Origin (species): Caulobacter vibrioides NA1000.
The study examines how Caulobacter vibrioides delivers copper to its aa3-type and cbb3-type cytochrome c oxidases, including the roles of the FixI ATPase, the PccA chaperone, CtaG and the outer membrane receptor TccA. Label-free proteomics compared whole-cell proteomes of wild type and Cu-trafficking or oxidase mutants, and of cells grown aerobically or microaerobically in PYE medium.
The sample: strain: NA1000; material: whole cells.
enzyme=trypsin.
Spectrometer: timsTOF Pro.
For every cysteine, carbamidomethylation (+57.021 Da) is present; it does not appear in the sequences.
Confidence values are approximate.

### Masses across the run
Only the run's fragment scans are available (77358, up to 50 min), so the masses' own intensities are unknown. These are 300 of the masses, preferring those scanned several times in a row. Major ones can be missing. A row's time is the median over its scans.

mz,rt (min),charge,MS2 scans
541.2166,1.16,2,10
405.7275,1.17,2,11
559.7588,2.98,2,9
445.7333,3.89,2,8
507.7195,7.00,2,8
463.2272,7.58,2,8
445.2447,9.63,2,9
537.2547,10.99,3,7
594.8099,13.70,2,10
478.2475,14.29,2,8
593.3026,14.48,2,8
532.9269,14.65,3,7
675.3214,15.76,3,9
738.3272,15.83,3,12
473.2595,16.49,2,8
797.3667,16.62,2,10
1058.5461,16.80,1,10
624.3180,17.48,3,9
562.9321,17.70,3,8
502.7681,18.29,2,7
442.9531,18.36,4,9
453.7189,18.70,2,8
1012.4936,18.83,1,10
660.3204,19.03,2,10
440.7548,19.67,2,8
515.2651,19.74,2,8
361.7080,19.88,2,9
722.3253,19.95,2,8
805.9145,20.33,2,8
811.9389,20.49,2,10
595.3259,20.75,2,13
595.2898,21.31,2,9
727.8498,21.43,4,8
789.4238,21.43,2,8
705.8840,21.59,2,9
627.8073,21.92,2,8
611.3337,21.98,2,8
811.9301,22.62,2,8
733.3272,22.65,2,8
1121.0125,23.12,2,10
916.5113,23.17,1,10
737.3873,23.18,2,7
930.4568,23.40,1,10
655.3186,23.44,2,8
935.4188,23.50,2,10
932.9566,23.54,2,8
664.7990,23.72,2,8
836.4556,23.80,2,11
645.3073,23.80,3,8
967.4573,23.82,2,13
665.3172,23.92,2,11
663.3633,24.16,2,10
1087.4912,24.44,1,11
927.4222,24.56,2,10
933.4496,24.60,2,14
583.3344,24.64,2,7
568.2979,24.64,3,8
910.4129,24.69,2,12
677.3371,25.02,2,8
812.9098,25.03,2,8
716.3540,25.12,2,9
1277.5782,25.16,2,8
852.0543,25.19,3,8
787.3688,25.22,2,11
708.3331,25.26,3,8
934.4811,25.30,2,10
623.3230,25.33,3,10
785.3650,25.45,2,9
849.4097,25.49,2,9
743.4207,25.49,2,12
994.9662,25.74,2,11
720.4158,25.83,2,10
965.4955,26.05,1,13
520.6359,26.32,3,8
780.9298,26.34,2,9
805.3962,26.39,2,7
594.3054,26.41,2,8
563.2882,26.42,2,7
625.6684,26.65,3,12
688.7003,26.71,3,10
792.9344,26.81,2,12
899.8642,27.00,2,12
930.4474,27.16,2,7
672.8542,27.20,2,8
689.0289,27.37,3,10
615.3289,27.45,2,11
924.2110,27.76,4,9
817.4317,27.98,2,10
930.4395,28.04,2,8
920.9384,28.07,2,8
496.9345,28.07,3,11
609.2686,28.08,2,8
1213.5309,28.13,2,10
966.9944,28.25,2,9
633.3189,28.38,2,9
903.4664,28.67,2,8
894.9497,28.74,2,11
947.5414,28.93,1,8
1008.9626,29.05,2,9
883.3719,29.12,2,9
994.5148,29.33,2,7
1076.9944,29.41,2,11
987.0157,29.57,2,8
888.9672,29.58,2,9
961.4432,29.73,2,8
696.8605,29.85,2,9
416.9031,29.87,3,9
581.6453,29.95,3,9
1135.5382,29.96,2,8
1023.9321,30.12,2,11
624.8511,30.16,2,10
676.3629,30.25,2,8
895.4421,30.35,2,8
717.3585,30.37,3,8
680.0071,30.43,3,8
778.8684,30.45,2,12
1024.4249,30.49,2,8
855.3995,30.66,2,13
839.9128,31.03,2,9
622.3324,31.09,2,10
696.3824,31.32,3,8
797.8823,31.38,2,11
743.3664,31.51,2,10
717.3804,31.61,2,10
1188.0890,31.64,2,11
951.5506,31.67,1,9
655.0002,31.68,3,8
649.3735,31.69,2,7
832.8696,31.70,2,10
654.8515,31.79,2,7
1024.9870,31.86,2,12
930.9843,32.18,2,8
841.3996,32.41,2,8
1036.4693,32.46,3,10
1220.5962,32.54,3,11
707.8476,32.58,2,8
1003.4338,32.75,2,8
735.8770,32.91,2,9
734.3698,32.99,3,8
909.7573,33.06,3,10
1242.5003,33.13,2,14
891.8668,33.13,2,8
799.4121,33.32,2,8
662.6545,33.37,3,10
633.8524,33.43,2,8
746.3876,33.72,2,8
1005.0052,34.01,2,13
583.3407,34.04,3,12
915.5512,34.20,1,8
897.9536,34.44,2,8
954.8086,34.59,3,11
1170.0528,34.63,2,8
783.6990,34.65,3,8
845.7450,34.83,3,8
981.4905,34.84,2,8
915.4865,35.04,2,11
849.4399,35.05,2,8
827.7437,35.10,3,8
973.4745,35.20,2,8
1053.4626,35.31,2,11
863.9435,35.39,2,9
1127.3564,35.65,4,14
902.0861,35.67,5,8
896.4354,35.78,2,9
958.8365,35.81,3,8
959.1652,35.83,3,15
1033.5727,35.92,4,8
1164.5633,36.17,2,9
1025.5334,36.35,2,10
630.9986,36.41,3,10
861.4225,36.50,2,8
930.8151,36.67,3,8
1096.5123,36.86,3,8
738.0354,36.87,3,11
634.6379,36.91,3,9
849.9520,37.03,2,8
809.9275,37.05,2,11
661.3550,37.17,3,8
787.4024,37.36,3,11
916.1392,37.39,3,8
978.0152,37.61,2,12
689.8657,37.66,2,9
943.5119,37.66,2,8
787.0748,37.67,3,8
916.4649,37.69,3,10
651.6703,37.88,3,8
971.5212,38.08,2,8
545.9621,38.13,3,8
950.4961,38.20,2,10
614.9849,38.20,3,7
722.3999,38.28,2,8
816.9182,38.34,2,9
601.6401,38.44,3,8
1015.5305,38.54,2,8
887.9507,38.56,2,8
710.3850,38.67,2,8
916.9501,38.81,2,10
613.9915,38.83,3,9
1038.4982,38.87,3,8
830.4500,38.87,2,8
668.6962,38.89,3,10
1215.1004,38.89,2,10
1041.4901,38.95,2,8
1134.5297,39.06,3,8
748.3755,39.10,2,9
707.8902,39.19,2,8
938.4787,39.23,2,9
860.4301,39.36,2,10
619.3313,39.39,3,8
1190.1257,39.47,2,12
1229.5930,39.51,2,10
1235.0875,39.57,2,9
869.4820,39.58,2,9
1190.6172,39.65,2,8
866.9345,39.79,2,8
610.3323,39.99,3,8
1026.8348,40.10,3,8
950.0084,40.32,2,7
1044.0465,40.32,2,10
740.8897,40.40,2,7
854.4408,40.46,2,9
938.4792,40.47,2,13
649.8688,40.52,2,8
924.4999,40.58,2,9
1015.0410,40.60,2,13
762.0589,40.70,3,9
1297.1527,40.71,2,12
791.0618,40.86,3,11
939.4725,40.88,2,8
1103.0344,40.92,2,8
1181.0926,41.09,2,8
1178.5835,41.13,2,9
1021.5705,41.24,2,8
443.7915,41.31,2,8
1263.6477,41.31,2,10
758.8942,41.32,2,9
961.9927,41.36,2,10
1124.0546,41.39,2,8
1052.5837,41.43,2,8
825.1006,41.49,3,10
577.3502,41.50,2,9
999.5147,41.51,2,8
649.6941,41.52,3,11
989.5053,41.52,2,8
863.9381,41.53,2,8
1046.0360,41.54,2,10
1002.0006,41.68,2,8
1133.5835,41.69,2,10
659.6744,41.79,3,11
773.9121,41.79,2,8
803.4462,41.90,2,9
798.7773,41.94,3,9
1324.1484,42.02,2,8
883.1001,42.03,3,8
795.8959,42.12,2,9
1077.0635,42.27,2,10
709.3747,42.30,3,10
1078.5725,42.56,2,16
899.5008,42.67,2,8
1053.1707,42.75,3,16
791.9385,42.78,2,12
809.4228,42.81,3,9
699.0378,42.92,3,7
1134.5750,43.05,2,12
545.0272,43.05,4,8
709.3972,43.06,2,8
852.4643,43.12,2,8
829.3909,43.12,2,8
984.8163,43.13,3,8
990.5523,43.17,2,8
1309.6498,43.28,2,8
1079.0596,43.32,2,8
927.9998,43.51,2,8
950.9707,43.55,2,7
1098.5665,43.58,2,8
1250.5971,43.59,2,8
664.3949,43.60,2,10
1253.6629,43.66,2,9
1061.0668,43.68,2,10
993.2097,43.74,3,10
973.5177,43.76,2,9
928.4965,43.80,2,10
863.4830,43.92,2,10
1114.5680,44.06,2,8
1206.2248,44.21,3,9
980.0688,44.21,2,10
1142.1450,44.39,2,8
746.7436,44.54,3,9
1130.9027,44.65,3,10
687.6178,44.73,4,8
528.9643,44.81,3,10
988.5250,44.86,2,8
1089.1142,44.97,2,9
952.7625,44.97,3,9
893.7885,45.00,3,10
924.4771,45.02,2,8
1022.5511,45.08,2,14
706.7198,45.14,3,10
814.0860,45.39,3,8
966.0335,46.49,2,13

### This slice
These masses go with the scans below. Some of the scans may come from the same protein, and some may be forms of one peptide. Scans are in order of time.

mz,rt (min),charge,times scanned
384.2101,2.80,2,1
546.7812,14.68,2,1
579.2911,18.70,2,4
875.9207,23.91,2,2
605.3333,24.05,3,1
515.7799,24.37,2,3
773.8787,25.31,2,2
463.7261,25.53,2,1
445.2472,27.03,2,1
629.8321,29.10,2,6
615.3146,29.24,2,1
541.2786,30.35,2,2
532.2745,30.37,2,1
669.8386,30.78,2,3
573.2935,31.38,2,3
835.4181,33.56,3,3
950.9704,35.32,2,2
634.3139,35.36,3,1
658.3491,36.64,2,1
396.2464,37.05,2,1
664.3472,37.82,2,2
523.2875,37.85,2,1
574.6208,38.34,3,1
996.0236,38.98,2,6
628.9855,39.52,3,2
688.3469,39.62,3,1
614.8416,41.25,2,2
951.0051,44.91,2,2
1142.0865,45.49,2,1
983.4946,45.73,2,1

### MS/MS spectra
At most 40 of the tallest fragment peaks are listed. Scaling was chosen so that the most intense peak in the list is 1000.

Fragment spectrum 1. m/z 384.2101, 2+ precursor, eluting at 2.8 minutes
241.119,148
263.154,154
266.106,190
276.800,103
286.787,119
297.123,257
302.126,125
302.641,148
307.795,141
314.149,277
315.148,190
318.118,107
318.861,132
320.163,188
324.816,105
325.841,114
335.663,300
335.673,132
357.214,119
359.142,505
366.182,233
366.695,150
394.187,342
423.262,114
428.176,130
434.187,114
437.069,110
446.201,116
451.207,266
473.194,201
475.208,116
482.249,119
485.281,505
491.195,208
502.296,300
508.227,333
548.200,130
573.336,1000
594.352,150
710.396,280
Annotation: 573.336 [y5] | 394.187 [b4] | 508.227 [b5] | 502.296 [y4] | 710.396 [y6] | 314.149 [int AQN] | 451.207 [int HAQN] | 491.195 [b5-NH3] | 302.641 [b6-NH3^2] | 357.214 [y3-NH3]
First choice: GHAQNLK [confident, 99%]

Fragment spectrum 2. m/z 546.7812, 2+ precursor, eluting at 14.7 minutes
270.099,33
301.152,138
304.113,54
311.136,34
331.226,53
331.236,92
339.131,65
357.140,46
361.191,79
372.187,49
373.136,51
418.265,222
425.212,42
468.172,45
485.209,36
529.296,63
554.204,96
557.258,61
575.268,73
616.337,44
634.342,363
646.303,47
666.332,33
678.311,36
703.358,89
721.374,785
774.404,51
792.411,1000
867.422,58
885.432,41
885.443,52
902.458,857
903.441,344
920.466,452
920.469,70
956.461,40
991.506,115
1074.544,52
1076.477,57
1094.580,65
Annotation: 792.411 [y8] | 902.458 [y9-H2O] | 721.374 [y7] | 634.342 [y6] | 903.441 [y9-NH3] | 418.265 [y4] | 301.152 [b3] | 991.506 [y10] | 331.236 [y3] | 703.358 [y7-H2O] | 361.191 [y7^2] | 920.469 [y9] | 529.296 [y5-H2O] | 304.113 [int SSE] | 774.404 [y8-H2O] | 372.187 [b4] | 616.337 [y6-H2O]
First choice: TAQASSESLAK [confident, 99%]

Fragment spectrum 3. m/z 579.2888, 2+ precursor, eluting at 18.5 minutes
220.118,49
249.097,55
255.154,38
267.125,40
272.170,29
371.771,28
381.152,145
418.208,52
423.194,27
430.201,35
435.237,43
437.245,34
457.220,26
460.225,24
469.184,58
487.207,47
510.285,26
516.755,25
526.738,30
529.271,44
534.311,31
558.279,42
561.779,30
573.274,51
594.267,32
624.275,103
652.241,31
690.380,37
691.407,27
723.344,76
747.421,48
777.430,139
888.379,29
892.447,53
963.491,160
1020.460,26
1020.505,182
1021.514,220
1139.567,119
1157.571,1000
Annotation: 1157.571 [precursor] | 1021.514 [y10 M+1] | 1020.505 [y10] | 963.491 [y9] | 381.152 [b4] | 777.430 [y7] | 624.275 [b7] | 723.344 [b8] | 892.447 [y8] | 418.208 [y3-NH3] | 435.237 [y3] | 690.380 [y6] | 534.311 [y4] | 272.170 [y2]
First choice: HGADSGVVYPR [confident, 99%]

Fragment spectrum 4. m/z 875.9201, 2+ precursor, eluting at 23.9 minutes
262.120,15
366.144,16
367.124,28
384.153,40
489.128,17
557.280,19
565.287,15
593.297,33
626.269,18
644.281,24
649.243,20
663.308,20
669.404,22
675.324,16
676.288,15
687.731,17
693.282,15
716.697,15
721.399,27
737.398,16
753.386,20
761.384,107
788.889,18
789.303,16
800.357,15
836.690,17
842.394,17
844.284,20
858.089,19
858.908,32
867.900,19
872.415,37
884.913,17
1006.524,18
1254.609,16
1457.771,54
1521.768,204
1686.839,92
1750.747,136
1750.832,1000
Annotation: 1750.832 [precursor] | 1521.768 [y14] | 761.384 [y14^2] | 1457.771 [y14-CH4SO] | 384.153 [b4] | 593.297 [y5] | 367.124 [b4-NH3] | 721.399 [y6] | 644.281 [b6] | 1006.524 [y9] | 626.269 [b6-H2O] | 366.144 [b4-H2O] | 1254.609 [y11]
First choice: DNPGIM[+15.9949]TGEVKPEYGK [probable, 90%]

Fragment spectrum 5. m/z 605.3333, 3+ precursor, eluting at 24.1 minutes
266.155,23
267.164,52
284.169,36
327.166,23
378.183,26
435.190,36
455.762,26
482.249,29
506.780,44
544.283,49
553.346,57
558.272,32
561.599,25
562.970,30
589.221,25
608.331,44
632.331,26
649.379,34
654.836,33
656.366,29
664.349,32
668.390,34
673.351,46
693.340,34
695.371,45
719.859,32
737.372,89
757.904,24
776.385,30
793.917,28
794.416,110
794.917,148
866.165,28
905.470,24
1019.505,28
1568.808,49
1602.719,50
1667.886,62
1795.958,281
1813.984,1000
Annotation: 1813.984 [precursor] | 737.372 [y13^2] | 1667.886 [b15] | 553.346 [y5] | 1568.808 [y14-H2O] | 608.331 [y11^2] | 284.169 [y2] | 664.349 [y12-NH3^2] | 656.366 [b6] | 1019.505 [b9] | 793.917 [y14^2] | 455.762 [y8^2]
First choice: KVIEEGFTDKNGVLHK [confident, 99%]

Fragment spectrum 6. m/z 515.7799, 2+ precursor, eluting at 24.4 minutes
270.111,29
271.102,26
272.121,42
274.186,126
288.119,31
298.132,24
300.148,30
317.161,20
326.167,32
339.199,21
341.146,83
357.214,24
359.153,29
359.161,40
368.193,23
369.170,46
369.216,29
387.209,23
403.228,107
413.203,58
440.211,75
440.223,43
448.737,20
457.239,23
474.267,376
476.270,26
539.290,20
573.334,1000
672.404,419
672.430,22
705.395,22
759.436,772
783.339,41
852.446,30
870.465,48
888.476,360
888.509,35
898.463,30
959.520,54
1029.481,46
Annotation: 573.334 [y5] | 759.436 [y7] | 672.404 [y6] | 474.267 [y4] | 888.476 [y8] | 274.186 [y2] | 403.228 [y3] | 341.146 [b4-H2O] | 440.211 [b5-H2O] | 959.520 [y9] | 870.465 [y8-H2O] | 272.121 [b3] | 288.119 [int AES] | 359.153 [b4] | 357.214 [int SVVA] | 457.239 [y4-NH3]
First choice: AAESVVAEVR [confident, 99%]

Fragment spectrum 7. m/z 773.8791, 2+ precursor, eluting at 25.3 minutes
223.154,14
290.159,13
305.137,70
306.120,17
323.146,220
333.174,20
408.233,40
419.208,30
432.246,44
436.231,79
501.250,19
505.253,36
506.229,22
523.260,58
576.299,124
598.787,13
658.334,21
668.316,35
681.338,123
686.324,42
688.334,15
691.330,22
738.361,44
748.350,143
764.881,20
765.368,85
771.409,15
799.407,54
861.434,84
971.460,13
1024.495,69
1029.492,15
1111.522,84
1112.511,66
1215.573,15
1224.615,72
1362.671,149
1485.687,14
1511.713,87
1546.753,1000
Annotation: 1546.753 [precursor] | 323.146 [b3] | 748.350 [y8] | 576.299 [y6] | 681.338 [y13^2] | 765.368 [precursor-NH3^2] | 861.434 [y9] | 1111.522 [y11] | 436.231 [b4] | 1224.615 [y12] | 305.137 [b3-H2O] | 1024.495 [y10] | 523.260 [b5] | 799.407 [b7] | 738.361 [y14^2] | 432.246 [y4] | 686.324 [b6] | 408.233 [a4] | 505.253 [b5-H2O] | 668.316 [b6-H2O] | 419.208 [b4-NH3] | 506.229 [b5-NH3] | 691.330 [y7] | 658.334 [a6] | 333.174 [y3] | 764.881 [precursor-H2O^2] | 501.250 [int HLSY] | 306.120 [b3-NH3] | 971.460 [b9] | 598.787 [b12-H2O^2]
First choice: ANHLSYLGDGSVGEK [confident, 99%]

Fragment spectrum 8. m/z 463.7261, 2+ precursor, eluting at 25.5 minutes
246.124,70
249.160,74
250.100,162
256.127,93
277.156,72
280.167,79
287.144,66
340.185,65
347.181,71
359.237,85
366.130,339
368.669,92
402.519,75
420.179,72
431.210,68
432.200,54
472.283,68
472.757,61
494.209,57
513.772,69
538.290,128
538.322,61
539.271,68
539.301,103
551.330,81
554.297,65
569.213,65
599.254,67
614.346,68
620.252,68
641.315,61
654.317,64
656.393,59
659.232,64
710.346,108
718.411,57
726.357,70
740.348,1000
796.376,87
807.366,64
Annotation: 740.348 [y6] | 366.130 [int SDY] | 538.290 [y4] | 256.127 [b3-H2O]
First choice: SVSDYLDK [probable, 90%]

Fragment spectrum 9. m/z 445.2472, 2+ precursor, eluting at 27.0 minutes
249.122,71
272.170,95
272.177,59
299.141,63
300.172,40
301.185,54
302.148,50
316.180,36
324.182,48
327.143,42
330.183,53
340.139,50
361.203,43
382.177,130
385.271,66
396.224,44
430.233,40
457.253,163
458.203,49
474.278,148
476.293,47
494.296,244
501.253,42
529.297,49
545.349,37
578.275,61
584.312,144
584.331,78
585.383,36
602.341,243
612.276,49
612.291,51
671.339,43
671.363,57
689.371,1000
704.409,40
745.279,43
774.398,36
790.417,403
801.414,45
Annotation: 689.371 [y5] | 790.417 [y6] | 602.341 [y4] | 457.253 [y3-NH3] | 474.278 [y3] | 584.331 [y4-H2O] | 272.177 [int LW-CO] | 671.363 [y5-H2O] | 529.297 [b5] | 361.203 [y2] | 300.172 [int LW]
First choice: VTSQLWR [confident, 99%]

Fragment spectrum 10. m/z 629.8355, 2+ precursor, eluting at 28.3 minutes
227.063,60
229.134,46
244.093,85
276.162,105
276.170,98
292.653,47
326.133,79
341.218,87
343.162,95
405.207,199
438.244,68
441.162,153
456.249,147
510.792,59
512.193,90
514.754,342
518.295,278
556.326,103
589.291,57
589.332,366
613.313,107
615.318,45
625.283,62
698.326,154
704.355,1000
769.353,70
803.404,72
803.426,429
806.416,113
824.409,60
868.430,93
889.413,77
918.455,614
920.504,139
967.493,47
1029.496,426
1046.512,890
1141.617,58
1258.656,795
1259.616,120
Annotation: 704.355 [y6] | 1046.512 [y9] | 918.455 [y8] | 803.426 [y7] | 1029.496 [y9-NH3] | 589.332 [y5] | 514.754 [y9-H2O^2] | 518.295 [y4] | 405.207 [y3] | 456.249 [b4] | 276.170 [y2] | 343.162 [int VQD] | 341.218 [b3] | 244.093 [int QD]
First choice: LVQDVDAIETR [confident, 99%]

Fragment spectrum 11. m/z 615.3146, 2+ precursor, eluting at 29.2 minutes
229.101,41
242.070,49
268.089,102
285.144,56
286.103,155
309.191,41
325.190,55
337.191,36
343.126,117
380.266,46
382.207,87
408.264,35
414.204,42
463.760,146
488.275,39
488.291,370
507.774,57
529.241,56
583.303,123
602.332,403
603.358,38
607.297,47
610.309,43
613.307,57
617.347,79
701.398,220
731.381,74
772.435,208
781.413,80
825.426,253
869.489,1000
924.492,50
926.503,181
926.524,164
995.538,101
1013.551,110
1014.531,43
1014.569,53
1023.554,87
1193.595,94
Annotation: 869.489 [y8] | 602.332 [y5] | 488.291 [y4] | 701.398 [y6] | 772.435 [y7] | 926.503 [y9] | 286.103 [b3-H2O] | 463.760 [y9^2] | 343.126 [b4-H2O] | 1013.551 [y10] | 995.538 [y10-H2O] | 382.207 [int PAVN] | 229.101 [int PM]
First choice: DTSGPAVNPMIK [confident, 99%]

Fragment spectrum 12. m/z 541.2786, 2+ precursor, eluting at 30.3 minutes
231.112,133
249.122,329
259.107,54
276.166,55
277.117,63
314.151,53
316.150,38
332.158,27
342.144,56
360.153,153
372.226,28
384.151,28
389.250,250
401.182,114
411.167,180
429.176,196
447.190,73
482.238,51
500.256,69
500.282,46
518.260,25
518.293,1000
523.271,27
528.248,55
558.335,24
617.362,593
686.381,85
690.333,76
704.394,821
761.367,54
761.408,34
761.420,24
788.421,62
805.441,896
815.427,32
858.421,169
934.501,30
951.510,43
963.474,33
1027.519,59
Annotation: 518.293 [y4] | 805.441 [y7] | 704.394 [y6] | 617.362 [y5] | 249.122 [a2] | 389.250 [y3] | 360.153 [b3-H2O] | 686.381 [y6-H2O] | 447.190 [b4-H2O] | 277.117 [b2] | 788.421 [y7-NH3] | 276.166 [y2] | 259.107 [b2-H2O] | 500.282 [y4-H2O] | 316.150 [int SVE] | 934.501 [y8-H2O] | 372.226 [y3-NH3]
First choice: EFTSVELTR [confident, 99%]

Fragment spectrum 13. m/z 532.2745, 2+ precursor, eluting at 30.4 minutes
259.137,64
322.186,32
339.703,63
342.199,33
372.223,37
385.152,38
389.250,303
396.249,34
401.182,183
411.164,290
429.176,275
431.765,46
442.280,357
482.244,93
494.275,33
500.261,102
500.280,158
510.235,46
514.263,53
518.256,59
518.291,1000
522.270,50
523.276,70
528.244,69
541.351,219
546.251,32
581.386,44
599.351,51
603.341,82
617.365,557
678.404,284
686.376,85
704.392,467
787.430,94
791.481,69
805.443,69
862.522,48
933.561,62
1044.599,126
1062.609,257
Relative to scan 12, the neutral mass is about 18.01 Da lighter. The peaks in common include that scan's y3, y4, y5, y6 and y7.
Annotation: 518.291 [y4] | 617.365 [y5] | 704.392 [y6] | 389.250 [y3] | 429.176 [b4-H2O] | 500.280 [y4-H2O] | 787.430 [y7-H2O] | 686.376 [y6-H2O] | 523.276 [precursor-H2O^2] | 528.244 [b5-H2O] | 805.443 [y7] | 259.137 [y2-NH3] | 518.256 [a5] | 599.351 [y5-H2O] | 372.223 [y3-NH3] | 342.199 [int VEL] | 546.251 [b5]
First choice: [-18.0106]-EFTSVELTR [likely, 75%]

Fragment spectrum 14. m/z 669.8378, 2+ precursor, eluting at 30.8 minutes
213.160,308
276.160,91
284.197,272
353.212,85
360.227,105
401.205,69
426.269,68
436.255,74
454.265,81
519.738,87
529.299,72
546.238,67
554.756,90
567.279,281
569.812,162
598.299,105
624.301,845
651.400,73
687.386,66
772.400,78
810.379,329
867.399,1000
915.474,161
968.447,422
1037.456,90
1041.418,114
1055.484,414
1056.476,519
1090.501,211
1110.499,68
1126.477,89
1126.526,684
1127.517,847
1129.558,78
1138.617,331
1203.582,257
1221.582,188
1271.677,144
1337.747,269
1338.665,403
Annotation: 867.399 [y8] | 624.301 [y6] | 1126.526 [y11] | 968.447 [y9] | 1055.484 [y10] | 1338.665 [precursor] | 810.379 [y7] | 213.160 [b2] | 567.279 [y5] | 284.197 [b3] | 1221.582 [y12-H2O] | 276.160 [y2] | 554.756 [y11-H2O^2] | 519.738 [y10-NH3^2] | 454.265 [b5-H2O] | 772.400 [b8] | 529.299 [b6]
First choice: VLASTGWGGYAEK [confident, 99%]

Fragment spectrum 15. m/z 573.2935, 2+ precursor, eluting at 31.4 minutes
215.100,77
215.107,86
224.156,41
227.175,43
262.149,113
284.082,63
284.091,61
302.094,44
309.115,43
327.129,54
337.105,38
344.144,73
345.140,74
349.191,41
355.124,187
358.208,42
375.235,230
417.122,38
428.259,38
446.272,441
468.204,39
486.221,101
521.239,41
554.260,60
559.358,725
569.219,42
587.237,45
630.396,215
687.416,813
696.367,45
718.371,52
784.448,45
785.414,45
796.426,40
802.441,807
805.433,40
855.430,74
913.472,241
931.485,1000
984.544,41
Annotation: 931.485 [y9] | 687.416 [y7] | 802.441 [y8] | 559.358 [y5] | 446.272 [y4] | 913.472 [y9-H2O] | 375.235 [y3] | 630.396 [y6] | 262.149 [y2] | 215.100 [b2] | 344.144 [b3] | 587.237 [b6] | 785.414 [y8-NH3] | 358.208 [y3-NH3] | 569.219 [b6-H2O] | 428.259 [y4-H2O]
First choice: DVEDGALALSR [confident, 99%]

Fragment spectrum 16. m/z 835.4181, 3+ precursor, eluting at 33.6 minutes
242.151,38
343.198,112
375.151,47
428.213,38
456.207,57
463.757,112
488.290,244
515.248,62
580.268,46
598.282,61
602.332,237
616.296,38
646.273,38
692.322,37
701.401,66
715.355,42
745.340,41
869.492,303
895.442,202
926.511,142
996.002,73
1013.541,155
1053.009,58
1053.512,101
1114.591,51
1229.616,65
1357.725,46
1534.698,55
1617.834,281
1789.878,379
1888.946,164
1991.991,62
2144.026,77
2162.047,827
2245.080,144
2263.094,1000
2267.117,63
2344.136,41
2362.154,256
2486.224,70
Against scan 11, the neutral mass is about 1274.62 Da heavier. The peaks in common include that scan's y4, y5, y6, y8, y9, y9^2 and y10.
Annotation: 2263.094 [y22] | 2162.047 [y21] | 1789.878 [y17] | 869.492 [y8] | 1617.834 [y15] | 2362.154 [y23] | 488.290 [y4] | 602.332 [y5] | 895.442 [y17^2] | 1888.946 [y18] | 1013.541 [y10] | 926.511 [y9] | 463.757 [y9^2] | 343.198 [b4] | 1053.512 [y20^2 M+1] | 2144.026 [y21-H2O] | 701.401 [y6] | 1229.616 [y12] | 515.248 [b6] | 598.282 [b7-H2O] | 1053.009 [y20^2] | 1114.591 [y11] | 375.151 [int TGDT] | 1357.725 [y13] | 715.355 [b8] | 2344.136 [y23-H2O] | 242.151 [b3] | 616.296 [b7] | 692.322 [int PYKDTS]
First choice: AAVTGDTVGDPYKDTSGPAVNPMIK [confident, 99%]

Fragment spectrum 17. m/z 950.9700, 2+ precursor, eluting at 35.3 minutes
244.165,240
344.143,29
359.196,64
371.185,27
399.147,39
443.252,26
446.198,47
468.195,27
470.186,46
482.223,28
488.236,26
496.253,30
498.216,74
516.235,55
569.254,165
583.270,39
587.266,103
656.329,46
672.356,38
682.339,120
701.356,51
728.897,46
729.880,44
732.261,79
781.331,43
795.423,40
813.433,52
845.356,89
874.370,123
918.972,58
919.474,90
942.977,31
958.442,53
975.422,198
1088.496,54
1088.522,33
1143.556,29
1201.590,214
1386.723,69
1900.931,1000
Annotation: 1900.931 [precursor] | 244.165 [y2] | 1201.590 [y11] | 975.422 [y9] | 569.254 [b6-H2O] | 874.370 [y8] | 682.339 [b7-H2O] | 587.266 [b6] | 919.474 [precursor-CH4SO^2 M+1] | 498.216 [b5-H2O] | 359.196 [y3] | 918.972 [precursor-CH4SO^2] | 516.235 [b5] | 1088.496 [y10] | 813.433 [b8] | 795.423 [b8-H2O] | 496.253 [y4] | 344.143 [int VED] | 488.236 [a5]
First choice: TVEDAALLLTSM[+15.9949]SGHDPK [confident, 99%]

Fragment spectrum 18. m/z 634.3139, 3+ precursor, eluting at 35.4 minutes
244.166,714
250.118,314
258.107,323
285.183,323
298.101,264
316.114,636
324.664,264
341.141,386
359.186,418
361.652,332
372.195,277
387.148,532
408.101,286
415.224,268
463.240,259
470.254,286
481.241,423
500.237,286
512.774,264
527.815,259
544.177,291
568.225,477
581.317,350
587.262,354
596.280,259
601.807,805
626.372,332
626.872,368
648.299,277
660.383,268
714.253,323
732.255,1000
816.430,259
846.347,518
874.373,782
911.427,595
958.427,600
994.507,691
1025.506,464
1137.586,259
Same neutral mass as scan 17, at another charge and at about the same time. Shared peaks include scan 17's b6, y2, y3 and y8.
Annotation: 874.373 [y8] | 244.166 [y2] | 911.427 [y9-CH4SO] | 359.186 [y3] | 587.262 [b6] | 1137.586 [y11-CH4SO]
First choice: TVEDAALLLTSM[+15.9949]SGHDPK [possible, 60%]

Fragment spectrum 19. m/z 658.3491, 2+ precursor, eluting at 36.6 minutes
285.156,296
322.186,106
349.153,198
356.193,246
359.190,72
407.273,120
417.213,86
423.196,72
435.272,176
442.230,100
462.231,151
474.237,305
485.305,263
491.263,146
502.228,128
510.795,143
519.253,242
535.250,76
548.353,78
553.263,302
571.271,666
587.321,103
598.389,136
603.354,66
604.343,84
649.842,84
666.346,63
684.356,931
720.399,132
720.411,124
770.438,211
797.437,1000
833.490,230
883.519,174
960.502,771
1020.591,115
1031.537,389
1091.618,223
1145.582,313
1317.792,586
Annotation: 797.437 [y7] | 684.356 [y6] | 960.502 [y8] | 571.271 [y5] | 1031.537 [y9] | 1145.582 [y10] | 553.263 [y5-H2O] | 285.156 [b3] | 356.193 [b4] | 519.253 [b5] | 349.153 [int NAY] | 462.231 [int LNAY] | 491.263 [a5] | 502.228 [b5-NH3] | 442.230 [y4] | 649.842 [precursor-NH3^2] | 359.190 [y3] | 666.346 [y6-H2O]
First choice: GLNAYILET[-18.0106]PDK [likely, 80%] or GLNAYILE[-18.0106]TPDK [unlikely, 5%]

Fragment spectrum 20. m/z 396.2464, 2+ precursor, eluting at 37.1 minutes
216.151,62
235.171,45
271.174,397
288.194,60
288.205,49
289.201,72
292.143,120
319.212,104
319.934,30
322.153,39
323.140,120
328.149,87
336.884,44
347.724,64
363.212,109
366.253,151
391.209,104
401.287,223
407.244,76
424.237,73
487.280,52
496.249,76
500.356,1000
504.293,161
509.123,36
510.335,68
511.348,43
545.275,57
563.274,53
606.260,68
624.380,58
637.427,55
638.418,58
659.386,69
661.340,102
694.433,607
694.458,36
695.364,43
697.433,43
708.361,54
Annotation: 500.356 [y4] | 694.433 [y6] | 271.174 [y2-NH3] | 401.287 [y3] | 504.293 [b5] | 292.143 [b3] | 363.212 [a4] | 319.212 [y5^2] | 391.209 [b4] | 407.244 [int GHVL] | 347.724 [y6^2] | 637.427 [y5] | 288.205 [y2]
First choice: PGHVLLR [confident, 98%]

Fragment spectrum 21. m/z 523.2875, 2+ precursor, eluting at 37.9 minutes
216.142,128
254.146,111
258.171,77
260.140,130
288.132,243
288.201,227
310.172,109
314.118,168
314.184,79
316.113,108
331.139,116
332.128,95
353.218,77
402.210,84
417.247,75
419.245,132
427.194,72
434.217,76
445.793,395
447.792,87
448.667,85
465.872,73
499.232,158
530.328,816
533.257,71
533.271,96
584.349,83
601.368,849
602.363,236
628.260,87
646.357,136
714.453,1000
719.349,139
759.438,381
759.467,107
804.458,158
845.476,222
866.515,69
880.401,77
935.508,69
Annotation: 714.453 [y6] | 601.368 [y5] | 530.328 [y4] | 288.201 [y2] | 314.118 [b3-H2O] | 332.128 [b3] | 417.247 [y3]
First choice: EAMIALEIR [confident, 99%]

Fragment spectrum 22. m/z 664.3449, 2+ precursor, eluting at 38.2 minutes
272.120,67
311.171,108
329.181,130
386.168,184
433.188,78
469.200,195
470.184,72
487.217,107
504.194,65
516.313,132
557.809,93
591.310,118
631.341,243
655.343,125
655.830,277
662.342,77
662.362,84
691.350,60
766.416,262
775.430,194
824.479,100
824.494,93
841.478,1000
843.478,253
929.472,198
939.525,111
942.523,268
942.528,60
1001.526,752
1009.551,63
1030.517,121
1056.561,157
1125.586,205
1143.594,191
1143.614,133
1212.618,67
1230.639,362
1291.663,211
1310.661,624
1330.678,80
Annotation: 841.478 [y7] | 1230.639 [y11] | 655.830 [precursor-NH3^2] | 942.523 [y8] | 631.341 [y5] | 1125.586 [y10-H2O] | 469.200 [b5-H2O] | 1143.594 [y10] | 386.168 [b4] | 1056.561 [y9] | 516.313 [y4] | 655.343 [precursor-H2O^2] | 487.217 [b5] | 470.184 [b5-NH3] | 272.120 [b3] | 1212.618 [y11-H2O]
First choice: PSSNTPLDDLIR [confident, 99%]

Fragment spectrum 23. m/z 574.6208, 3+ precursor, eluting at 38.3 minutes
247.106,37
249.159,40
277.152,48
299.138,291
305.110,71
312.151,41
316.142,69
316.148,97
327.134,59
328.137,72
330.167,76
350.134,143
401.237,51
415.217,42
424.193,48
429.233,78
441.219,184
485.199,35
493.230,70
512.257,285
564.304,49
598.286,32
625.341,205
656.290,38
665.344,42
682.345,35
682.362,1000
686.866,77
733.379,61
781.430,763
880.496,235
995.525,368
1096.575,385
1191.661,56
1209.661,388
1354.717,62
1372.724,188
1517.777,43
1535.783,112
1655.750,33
Annotation: 682.362 [y6] | 781.430 [y7] | 1209.661 [y11] | 1096.575 [y10] | 995.525 [y9] | 299.138 [int YY-CO] | 512.257 [y4] | 880.496 [y8] | 625.341 [y5] | 1372.724 [y12] | 441.219 [y3] | 350.134 [b3] | 1535.783 [y13] | 316.148 [int TDV] | 429.233 [int LTDV] | 686.866 [y12^2] | 330.167 [int LTD] | 493.230 [int YLTD] | 1354.717 [y12-H2O] | 327.134 [int YY] | 277.152 [int YL] | 424.193 [y3-NH3] | 1517.777 [y13-H2O] | 415.217 [int TDVV] | 249.159 [int YL-CO]
First choice: GEYYLTDVVGLAHER [confident, 99%]

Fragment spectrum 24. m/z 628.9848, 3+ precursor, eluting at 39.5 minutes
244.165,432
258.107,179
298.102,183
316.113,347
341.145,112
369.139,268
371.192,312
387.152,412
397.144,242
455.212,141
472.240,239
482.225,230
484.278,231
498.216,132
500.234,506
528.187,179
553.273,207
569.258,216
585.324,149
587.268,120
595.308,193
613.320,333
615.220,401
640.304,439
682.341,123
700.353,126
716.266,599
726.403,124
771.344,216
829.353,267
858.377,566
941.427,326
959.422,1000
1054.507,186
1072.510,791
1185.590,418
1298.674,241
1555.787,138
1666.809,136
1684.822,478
Compared with scan 17, the neutral mass is about 15.99 Da lighter. Shared peaks include that scan's b6 and y2. Shifted by that mass: that scan's y8 to 858.377, y9 to 959.422, y10 to 1072.510, y11 to 1185.590.
Annotation: 959.422 [y9] | 1072.510 [y10] | 858.377 [y8] | 1684.822 [y16] | 640.304 [y6] | 244.165 [y2] | 1185.590 [y11] | 387.152 [int EDAA] | 316.113 [int EDA] | 371.192 [int DAAL] | 397.144 [int SGHD] | 1298.674 [y12] | 771.344 [y7] | 569.258 [b6-H2O] | 553.273 [y5] | 1054.507 [y10-H2O] | 298.102 [int EDA-H2O] | 258.107 [int DAA] | 1555.787 [y15] | 1666.809 [y16-H2O] | 498.216 [b5-H2O] | 700.353 [b7] | 682.341 [b7-H2O] | 587.268 [b6]
First choice: TVEDAALLLTSMSGHDPK [confident, 99%]

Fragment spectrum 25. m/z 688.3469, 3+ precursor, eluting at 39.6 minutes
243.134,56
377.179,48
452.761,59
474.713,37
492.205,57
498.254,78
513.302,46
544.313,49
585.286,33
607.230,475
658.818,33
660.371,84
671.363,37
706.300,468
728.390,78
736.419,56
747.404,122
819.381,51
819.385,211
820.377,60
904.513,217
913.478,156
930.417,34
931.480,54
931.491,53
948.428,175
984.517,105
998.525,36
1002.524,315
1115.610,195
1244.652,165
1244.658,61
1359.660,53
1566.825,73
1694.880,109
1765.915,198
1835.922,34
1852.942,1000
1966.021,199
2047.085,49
Annotation: 607.230 [y5] | 706.300 [y6] | 1002.524 [b10] | 819.385 [y7] | 1115.610 [b11] | 948.428 [y8] | 1244.652 [b12] | 913.478 [b9-H2O] | 747.404 [b7] | 984.517 [b10-H2O] | 660.371 [b6] | 498.254 [int PSALE] | 492.205 [y4] | 243.134 [int LE] | 931.491 [b9] | 377.179 [y3] | 513.302 [b5] | 474.713 [y8^2] | 930.417 [y8-H2O] | 658.818 [y12^2]
First choice: KLEAAFSPSALELVDDSDR [confident, 99%]
Probable second peptide in the scan: VISAQLDRDYPALEALYK (3+, m/z 689.04): 736.419 [y6] | 904.513 [y8] | 998.525 [b9] | 1566.825 [y13] | 1694.880 [y14] | 1765.915 [y15] | 1852.942 [y16] | 1966.021 [y17]

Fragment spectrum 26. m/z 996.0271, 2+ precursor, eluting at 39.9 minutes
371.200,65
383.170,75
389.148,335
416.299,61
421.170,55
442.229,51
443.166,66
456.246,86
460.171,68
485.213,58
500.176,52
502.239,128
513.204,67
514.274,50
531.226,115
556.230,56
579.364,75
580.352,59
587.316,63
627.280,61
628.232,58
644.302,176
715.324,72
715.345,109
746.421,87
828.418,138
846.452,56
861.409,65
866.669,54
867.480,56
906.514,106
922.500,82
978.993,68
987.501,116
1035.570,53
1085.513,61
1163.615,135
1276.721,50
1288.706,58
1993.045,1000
Annotation: 389.148 [b3] | 644.302 [b6] | 828.418 [b8] | 1163.615 [y10] | 502.239 [b4] | 987.501 [precursor-NH3^2] | 715.345 [b7] | 906.514 [y8] | 579.364 [y4] | 416.299 [y3] | 627.280 [b6-NH3] | 1085.513 [b10] | 485.213 [b4-NH3] | 1035.570 [y9] | 442.229 [int QEIA] | 1276.721 [y11]
First choice: MQEIAAAIQEGAQAYLKR [confident, 99%]

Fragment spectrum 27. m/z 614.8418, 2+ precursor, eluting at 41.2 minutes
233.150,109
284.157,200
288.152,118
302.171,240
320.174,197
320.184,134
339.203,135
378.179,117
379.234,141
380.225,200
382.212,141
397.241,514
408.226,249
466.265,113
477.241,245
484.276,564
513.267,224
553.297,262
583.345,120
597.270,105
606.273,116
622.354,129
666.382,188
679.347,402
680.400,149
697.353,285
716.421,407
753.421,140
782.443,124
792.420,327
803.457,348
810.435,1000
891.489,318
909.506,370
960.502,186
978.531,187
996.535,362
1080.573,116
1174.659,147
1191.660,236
Annotation: 810.435 [b9] | 484.276 [int PSLVS] | 716.421 [y7] | 679.347 [b8-H2O] | 909.506 [b10] | 996.535 [b11] | 803.457 [y8] | 792.420 [b9-H2O] | 891.489 [b10-H2O] | 697.353 [b8] | 553.297 [int PATVSP] | 408.226 [b5-H2O] | 302.171 [y3-H2O] | 513.267 [b6] | 978.531 [b11-H2O] | 320.184 [y3] | 782.443 [a9] | 233.150 [y2]
First choice: GPATVSPSLVSTL [confident, 99%]

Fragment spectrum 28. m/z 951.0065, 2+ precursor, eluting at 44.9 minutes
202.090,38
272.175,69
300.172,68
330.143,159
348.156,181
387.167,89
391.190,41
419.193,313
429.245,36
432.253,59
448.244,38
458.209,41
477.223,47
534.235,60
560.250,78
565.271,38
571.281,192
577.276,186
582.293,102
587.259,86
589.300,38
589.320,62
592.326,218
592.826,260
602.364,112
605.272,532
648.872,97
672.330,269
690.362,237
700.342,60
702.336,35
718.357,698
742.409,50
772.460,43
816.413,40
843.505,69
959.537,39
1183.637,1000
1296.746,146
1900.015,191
Annotation: 1183.637 [y12] | 718.357 [b6] | 605.272 [b5] | 419.193 [b4] | 592.826 [y12^2 M+1] | 690.362 [a6] | 592.326 [y12^2] | 577.276 [a5] | 348.156 [b3] | 330.143 [b3-H2O] | 1296.746 [y13] | 602.364 [y6] | 648.872 [y13^2] | 587.259 [b5-H2O] | 272.175 [int WL-CO] | 843.505 [y9] | 300.172 [int WL] | 700.342 [b6-H2O] | 432.253 [y4] | 772.460 [y8]
First choice: EAFAWLPQDAGLVAGTVR [probable, 90%]

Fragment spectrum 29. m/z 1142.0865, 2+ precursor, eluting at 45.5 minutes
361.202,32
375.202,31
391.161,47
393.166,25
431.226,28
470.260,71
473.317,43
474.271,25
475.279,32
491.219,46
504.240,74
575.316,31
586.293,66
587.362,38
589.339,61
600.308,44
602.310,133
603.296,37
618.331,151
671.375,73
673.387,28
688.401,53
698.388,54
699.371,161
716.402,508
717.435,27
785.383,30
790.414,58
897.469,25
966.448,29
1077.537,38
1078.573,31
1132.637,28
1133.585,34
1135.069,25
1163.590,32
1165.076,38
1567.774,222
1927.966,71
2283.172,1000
Annotation: 2283.172 [precursor] | 716.402 [b6] | 1567.774 [y13] | 699.371 [b6-NH3] | 671.375 [y5-H2O] | 470.260 [b4] | 1927.966 [y16] | 790.414 [y6] | 698.388 [b6-H2O] | 688.401 [a6] | 391.161 [int ENF] | 600.308 [b5-NH3] | 1133.585 [precursor-NH3^2] | 361.202 [y2] | 897.469 [b8-NH3]
First choice: ILENFVPTYESTVTSQLWR [probable, 90%]

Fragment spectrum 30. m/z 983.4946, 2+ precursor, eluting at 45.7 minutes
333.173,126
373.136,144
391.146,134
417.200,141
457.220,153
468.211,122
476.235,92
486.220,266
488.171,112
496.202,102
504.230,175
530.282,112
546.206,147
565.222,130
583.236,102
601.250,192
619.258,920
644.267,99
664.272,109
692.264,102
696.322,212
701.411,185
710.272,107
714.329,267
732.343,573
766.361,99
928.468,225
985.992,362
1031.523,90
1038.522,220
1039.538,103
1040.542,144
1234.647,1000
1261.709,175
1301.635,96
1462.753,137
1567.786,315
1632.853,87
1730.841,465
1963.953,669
Annotation: 1234.647 [y11] | 619.258 [b6] | 732.343 [b7] | 714.329 [b7-H2O] | 486.220 [b5-H2O] | 928.468 [b9] | 1038.522 [y9] | 601.250 [b6-H2O] | 504.230 [b5] | 373.136 [b4-H2O] | 417.200 [int TSLD] | 1462.753 [y13] | 391.146 [b4] | 476.235 [a5]
First choice: DSTSLDIPVPDFTQFVGK [probable, 90%]

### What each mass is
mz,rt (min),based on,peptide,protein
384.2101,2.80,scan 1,GHAQNLK,Quinone oxidoreductase (A0A0H3C4H1)
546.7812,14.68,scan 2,TAQASSESLAK,hppA
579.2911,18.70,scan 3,HGADSGVVYPR,Quinone oxidoreductase (A0A0H3C4H1)
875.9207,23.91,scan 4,DNPGIM[+15.9949]TGEVKPEYGK,hppA
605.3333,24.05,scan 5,KVIEEGFTDKNGVLHK,hppA
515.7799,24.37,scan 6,AAESVVAEVR,hppA
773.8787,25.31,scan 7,ANHLSYLGDGSVGEK,glmU
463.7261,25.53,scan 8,SVSDYLDK,Alpha/beta hydrolase family protein (A0A0H3C8L2)
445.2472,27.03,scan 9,VTSQLWR,gatA
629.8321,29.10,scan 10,LVQDVDAIETR,cydC
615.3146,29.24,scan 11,DTSGPAVNPMIK,hppA
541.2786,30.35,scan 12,EFTSVELTR,gatA
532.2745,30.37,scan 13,[-18.0106]-EFTSVELTR (uncertain),"gatA, if the peptide is right"
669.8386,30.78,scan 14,VLASTGWGGYAEK,Quinone oxidoreductase (A0A0H3C4H1)
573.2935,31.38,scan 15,DVEDGALALSR,glmU
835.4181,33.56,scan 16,AAVTGDTVGDPYKDTSGPAVNPMIK,hppA
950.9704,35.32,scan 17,TVEDAALLLTSM[+15.9949]SGHDPK,gatA
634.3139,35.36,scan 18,TVEDAALLLTSM[+15.9949]SGHDPK (uncertain),"gatA, if the peptide is right"
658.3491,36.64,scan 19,GLNAYILET[-18.0106]PDK (site uncertain),gatA
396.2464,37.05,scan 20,PGHVLLR,glmU
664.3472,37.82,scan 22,PSSNTPLDDLIR,cydC
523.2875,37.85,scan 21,EAMIALEIR,GntR-family transcriptional regulator (A0A0H3C702)
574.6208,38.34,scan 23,GEYYLTDVVGLAHER,glmU
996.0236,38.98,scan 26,MQEIAAAIQEGAQAYLKR,hppA
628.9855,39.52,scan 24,TVEDAALLLTSMSGHDPK,gatA
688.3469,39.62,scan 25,KLEAAFSPSALELVDDSDR,BolA protein (A0A0H3CAS4)
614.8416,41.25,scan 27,GPATVSPSLVSTL,cydC
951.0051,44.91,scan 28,EAFAWLPQDAGLVAGTVR,cydC
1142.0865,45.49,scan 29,ILENFVPTYESTVTSQLWR,gatA
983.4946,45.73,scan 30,DSTSLDIPVPDFTQFVGK,gatA

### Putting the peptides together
- Scans 1, 3 and 14: 3 peptides of Quinone oxidoreductase (CCNA_00095, A0A0H3C4H1). These scans cover residues 85-97, 183-193 and 281-287 of its 332 residues.
- Scans 2, 4, 5, 6, 11, 16 and 26: 7 peptides of K(+)-insensitive pyrophosphate-energized proton pump (hppA, Q9A8J0). These scans cover residues 36-53, 107-117, 545-554, 559-574, 648-663 and 671-695 of its 712 residues.
- Scans 7, 15, 20 and 23: 4 peptides of Bifunctional protein GlmU (glmU, B8GYT1). These scans cover residues 156-162, 205-219, 354-368 and 423-433 of its 462 residues.
- Scans 9, 12, 17, 19, 24, 29 and 30: 6 peptides of Glutamyl-tRNA(Gln) amidotransferase subunit A (gatA, B8GZJ5). These scans cover residues 19-27, 38-49, 93-111 and 222-257 of its 489 residues. Scans 13 and 18 may belong here too.
- Scans 10, 22, 27 and 28: 4 peptides of ABC transporter, ATP-binding protein cydC (cydC, A0A0H3C4M4). These scans cover residues 2-13, 131-141, 379-396 and 520-532 of its 532 residues.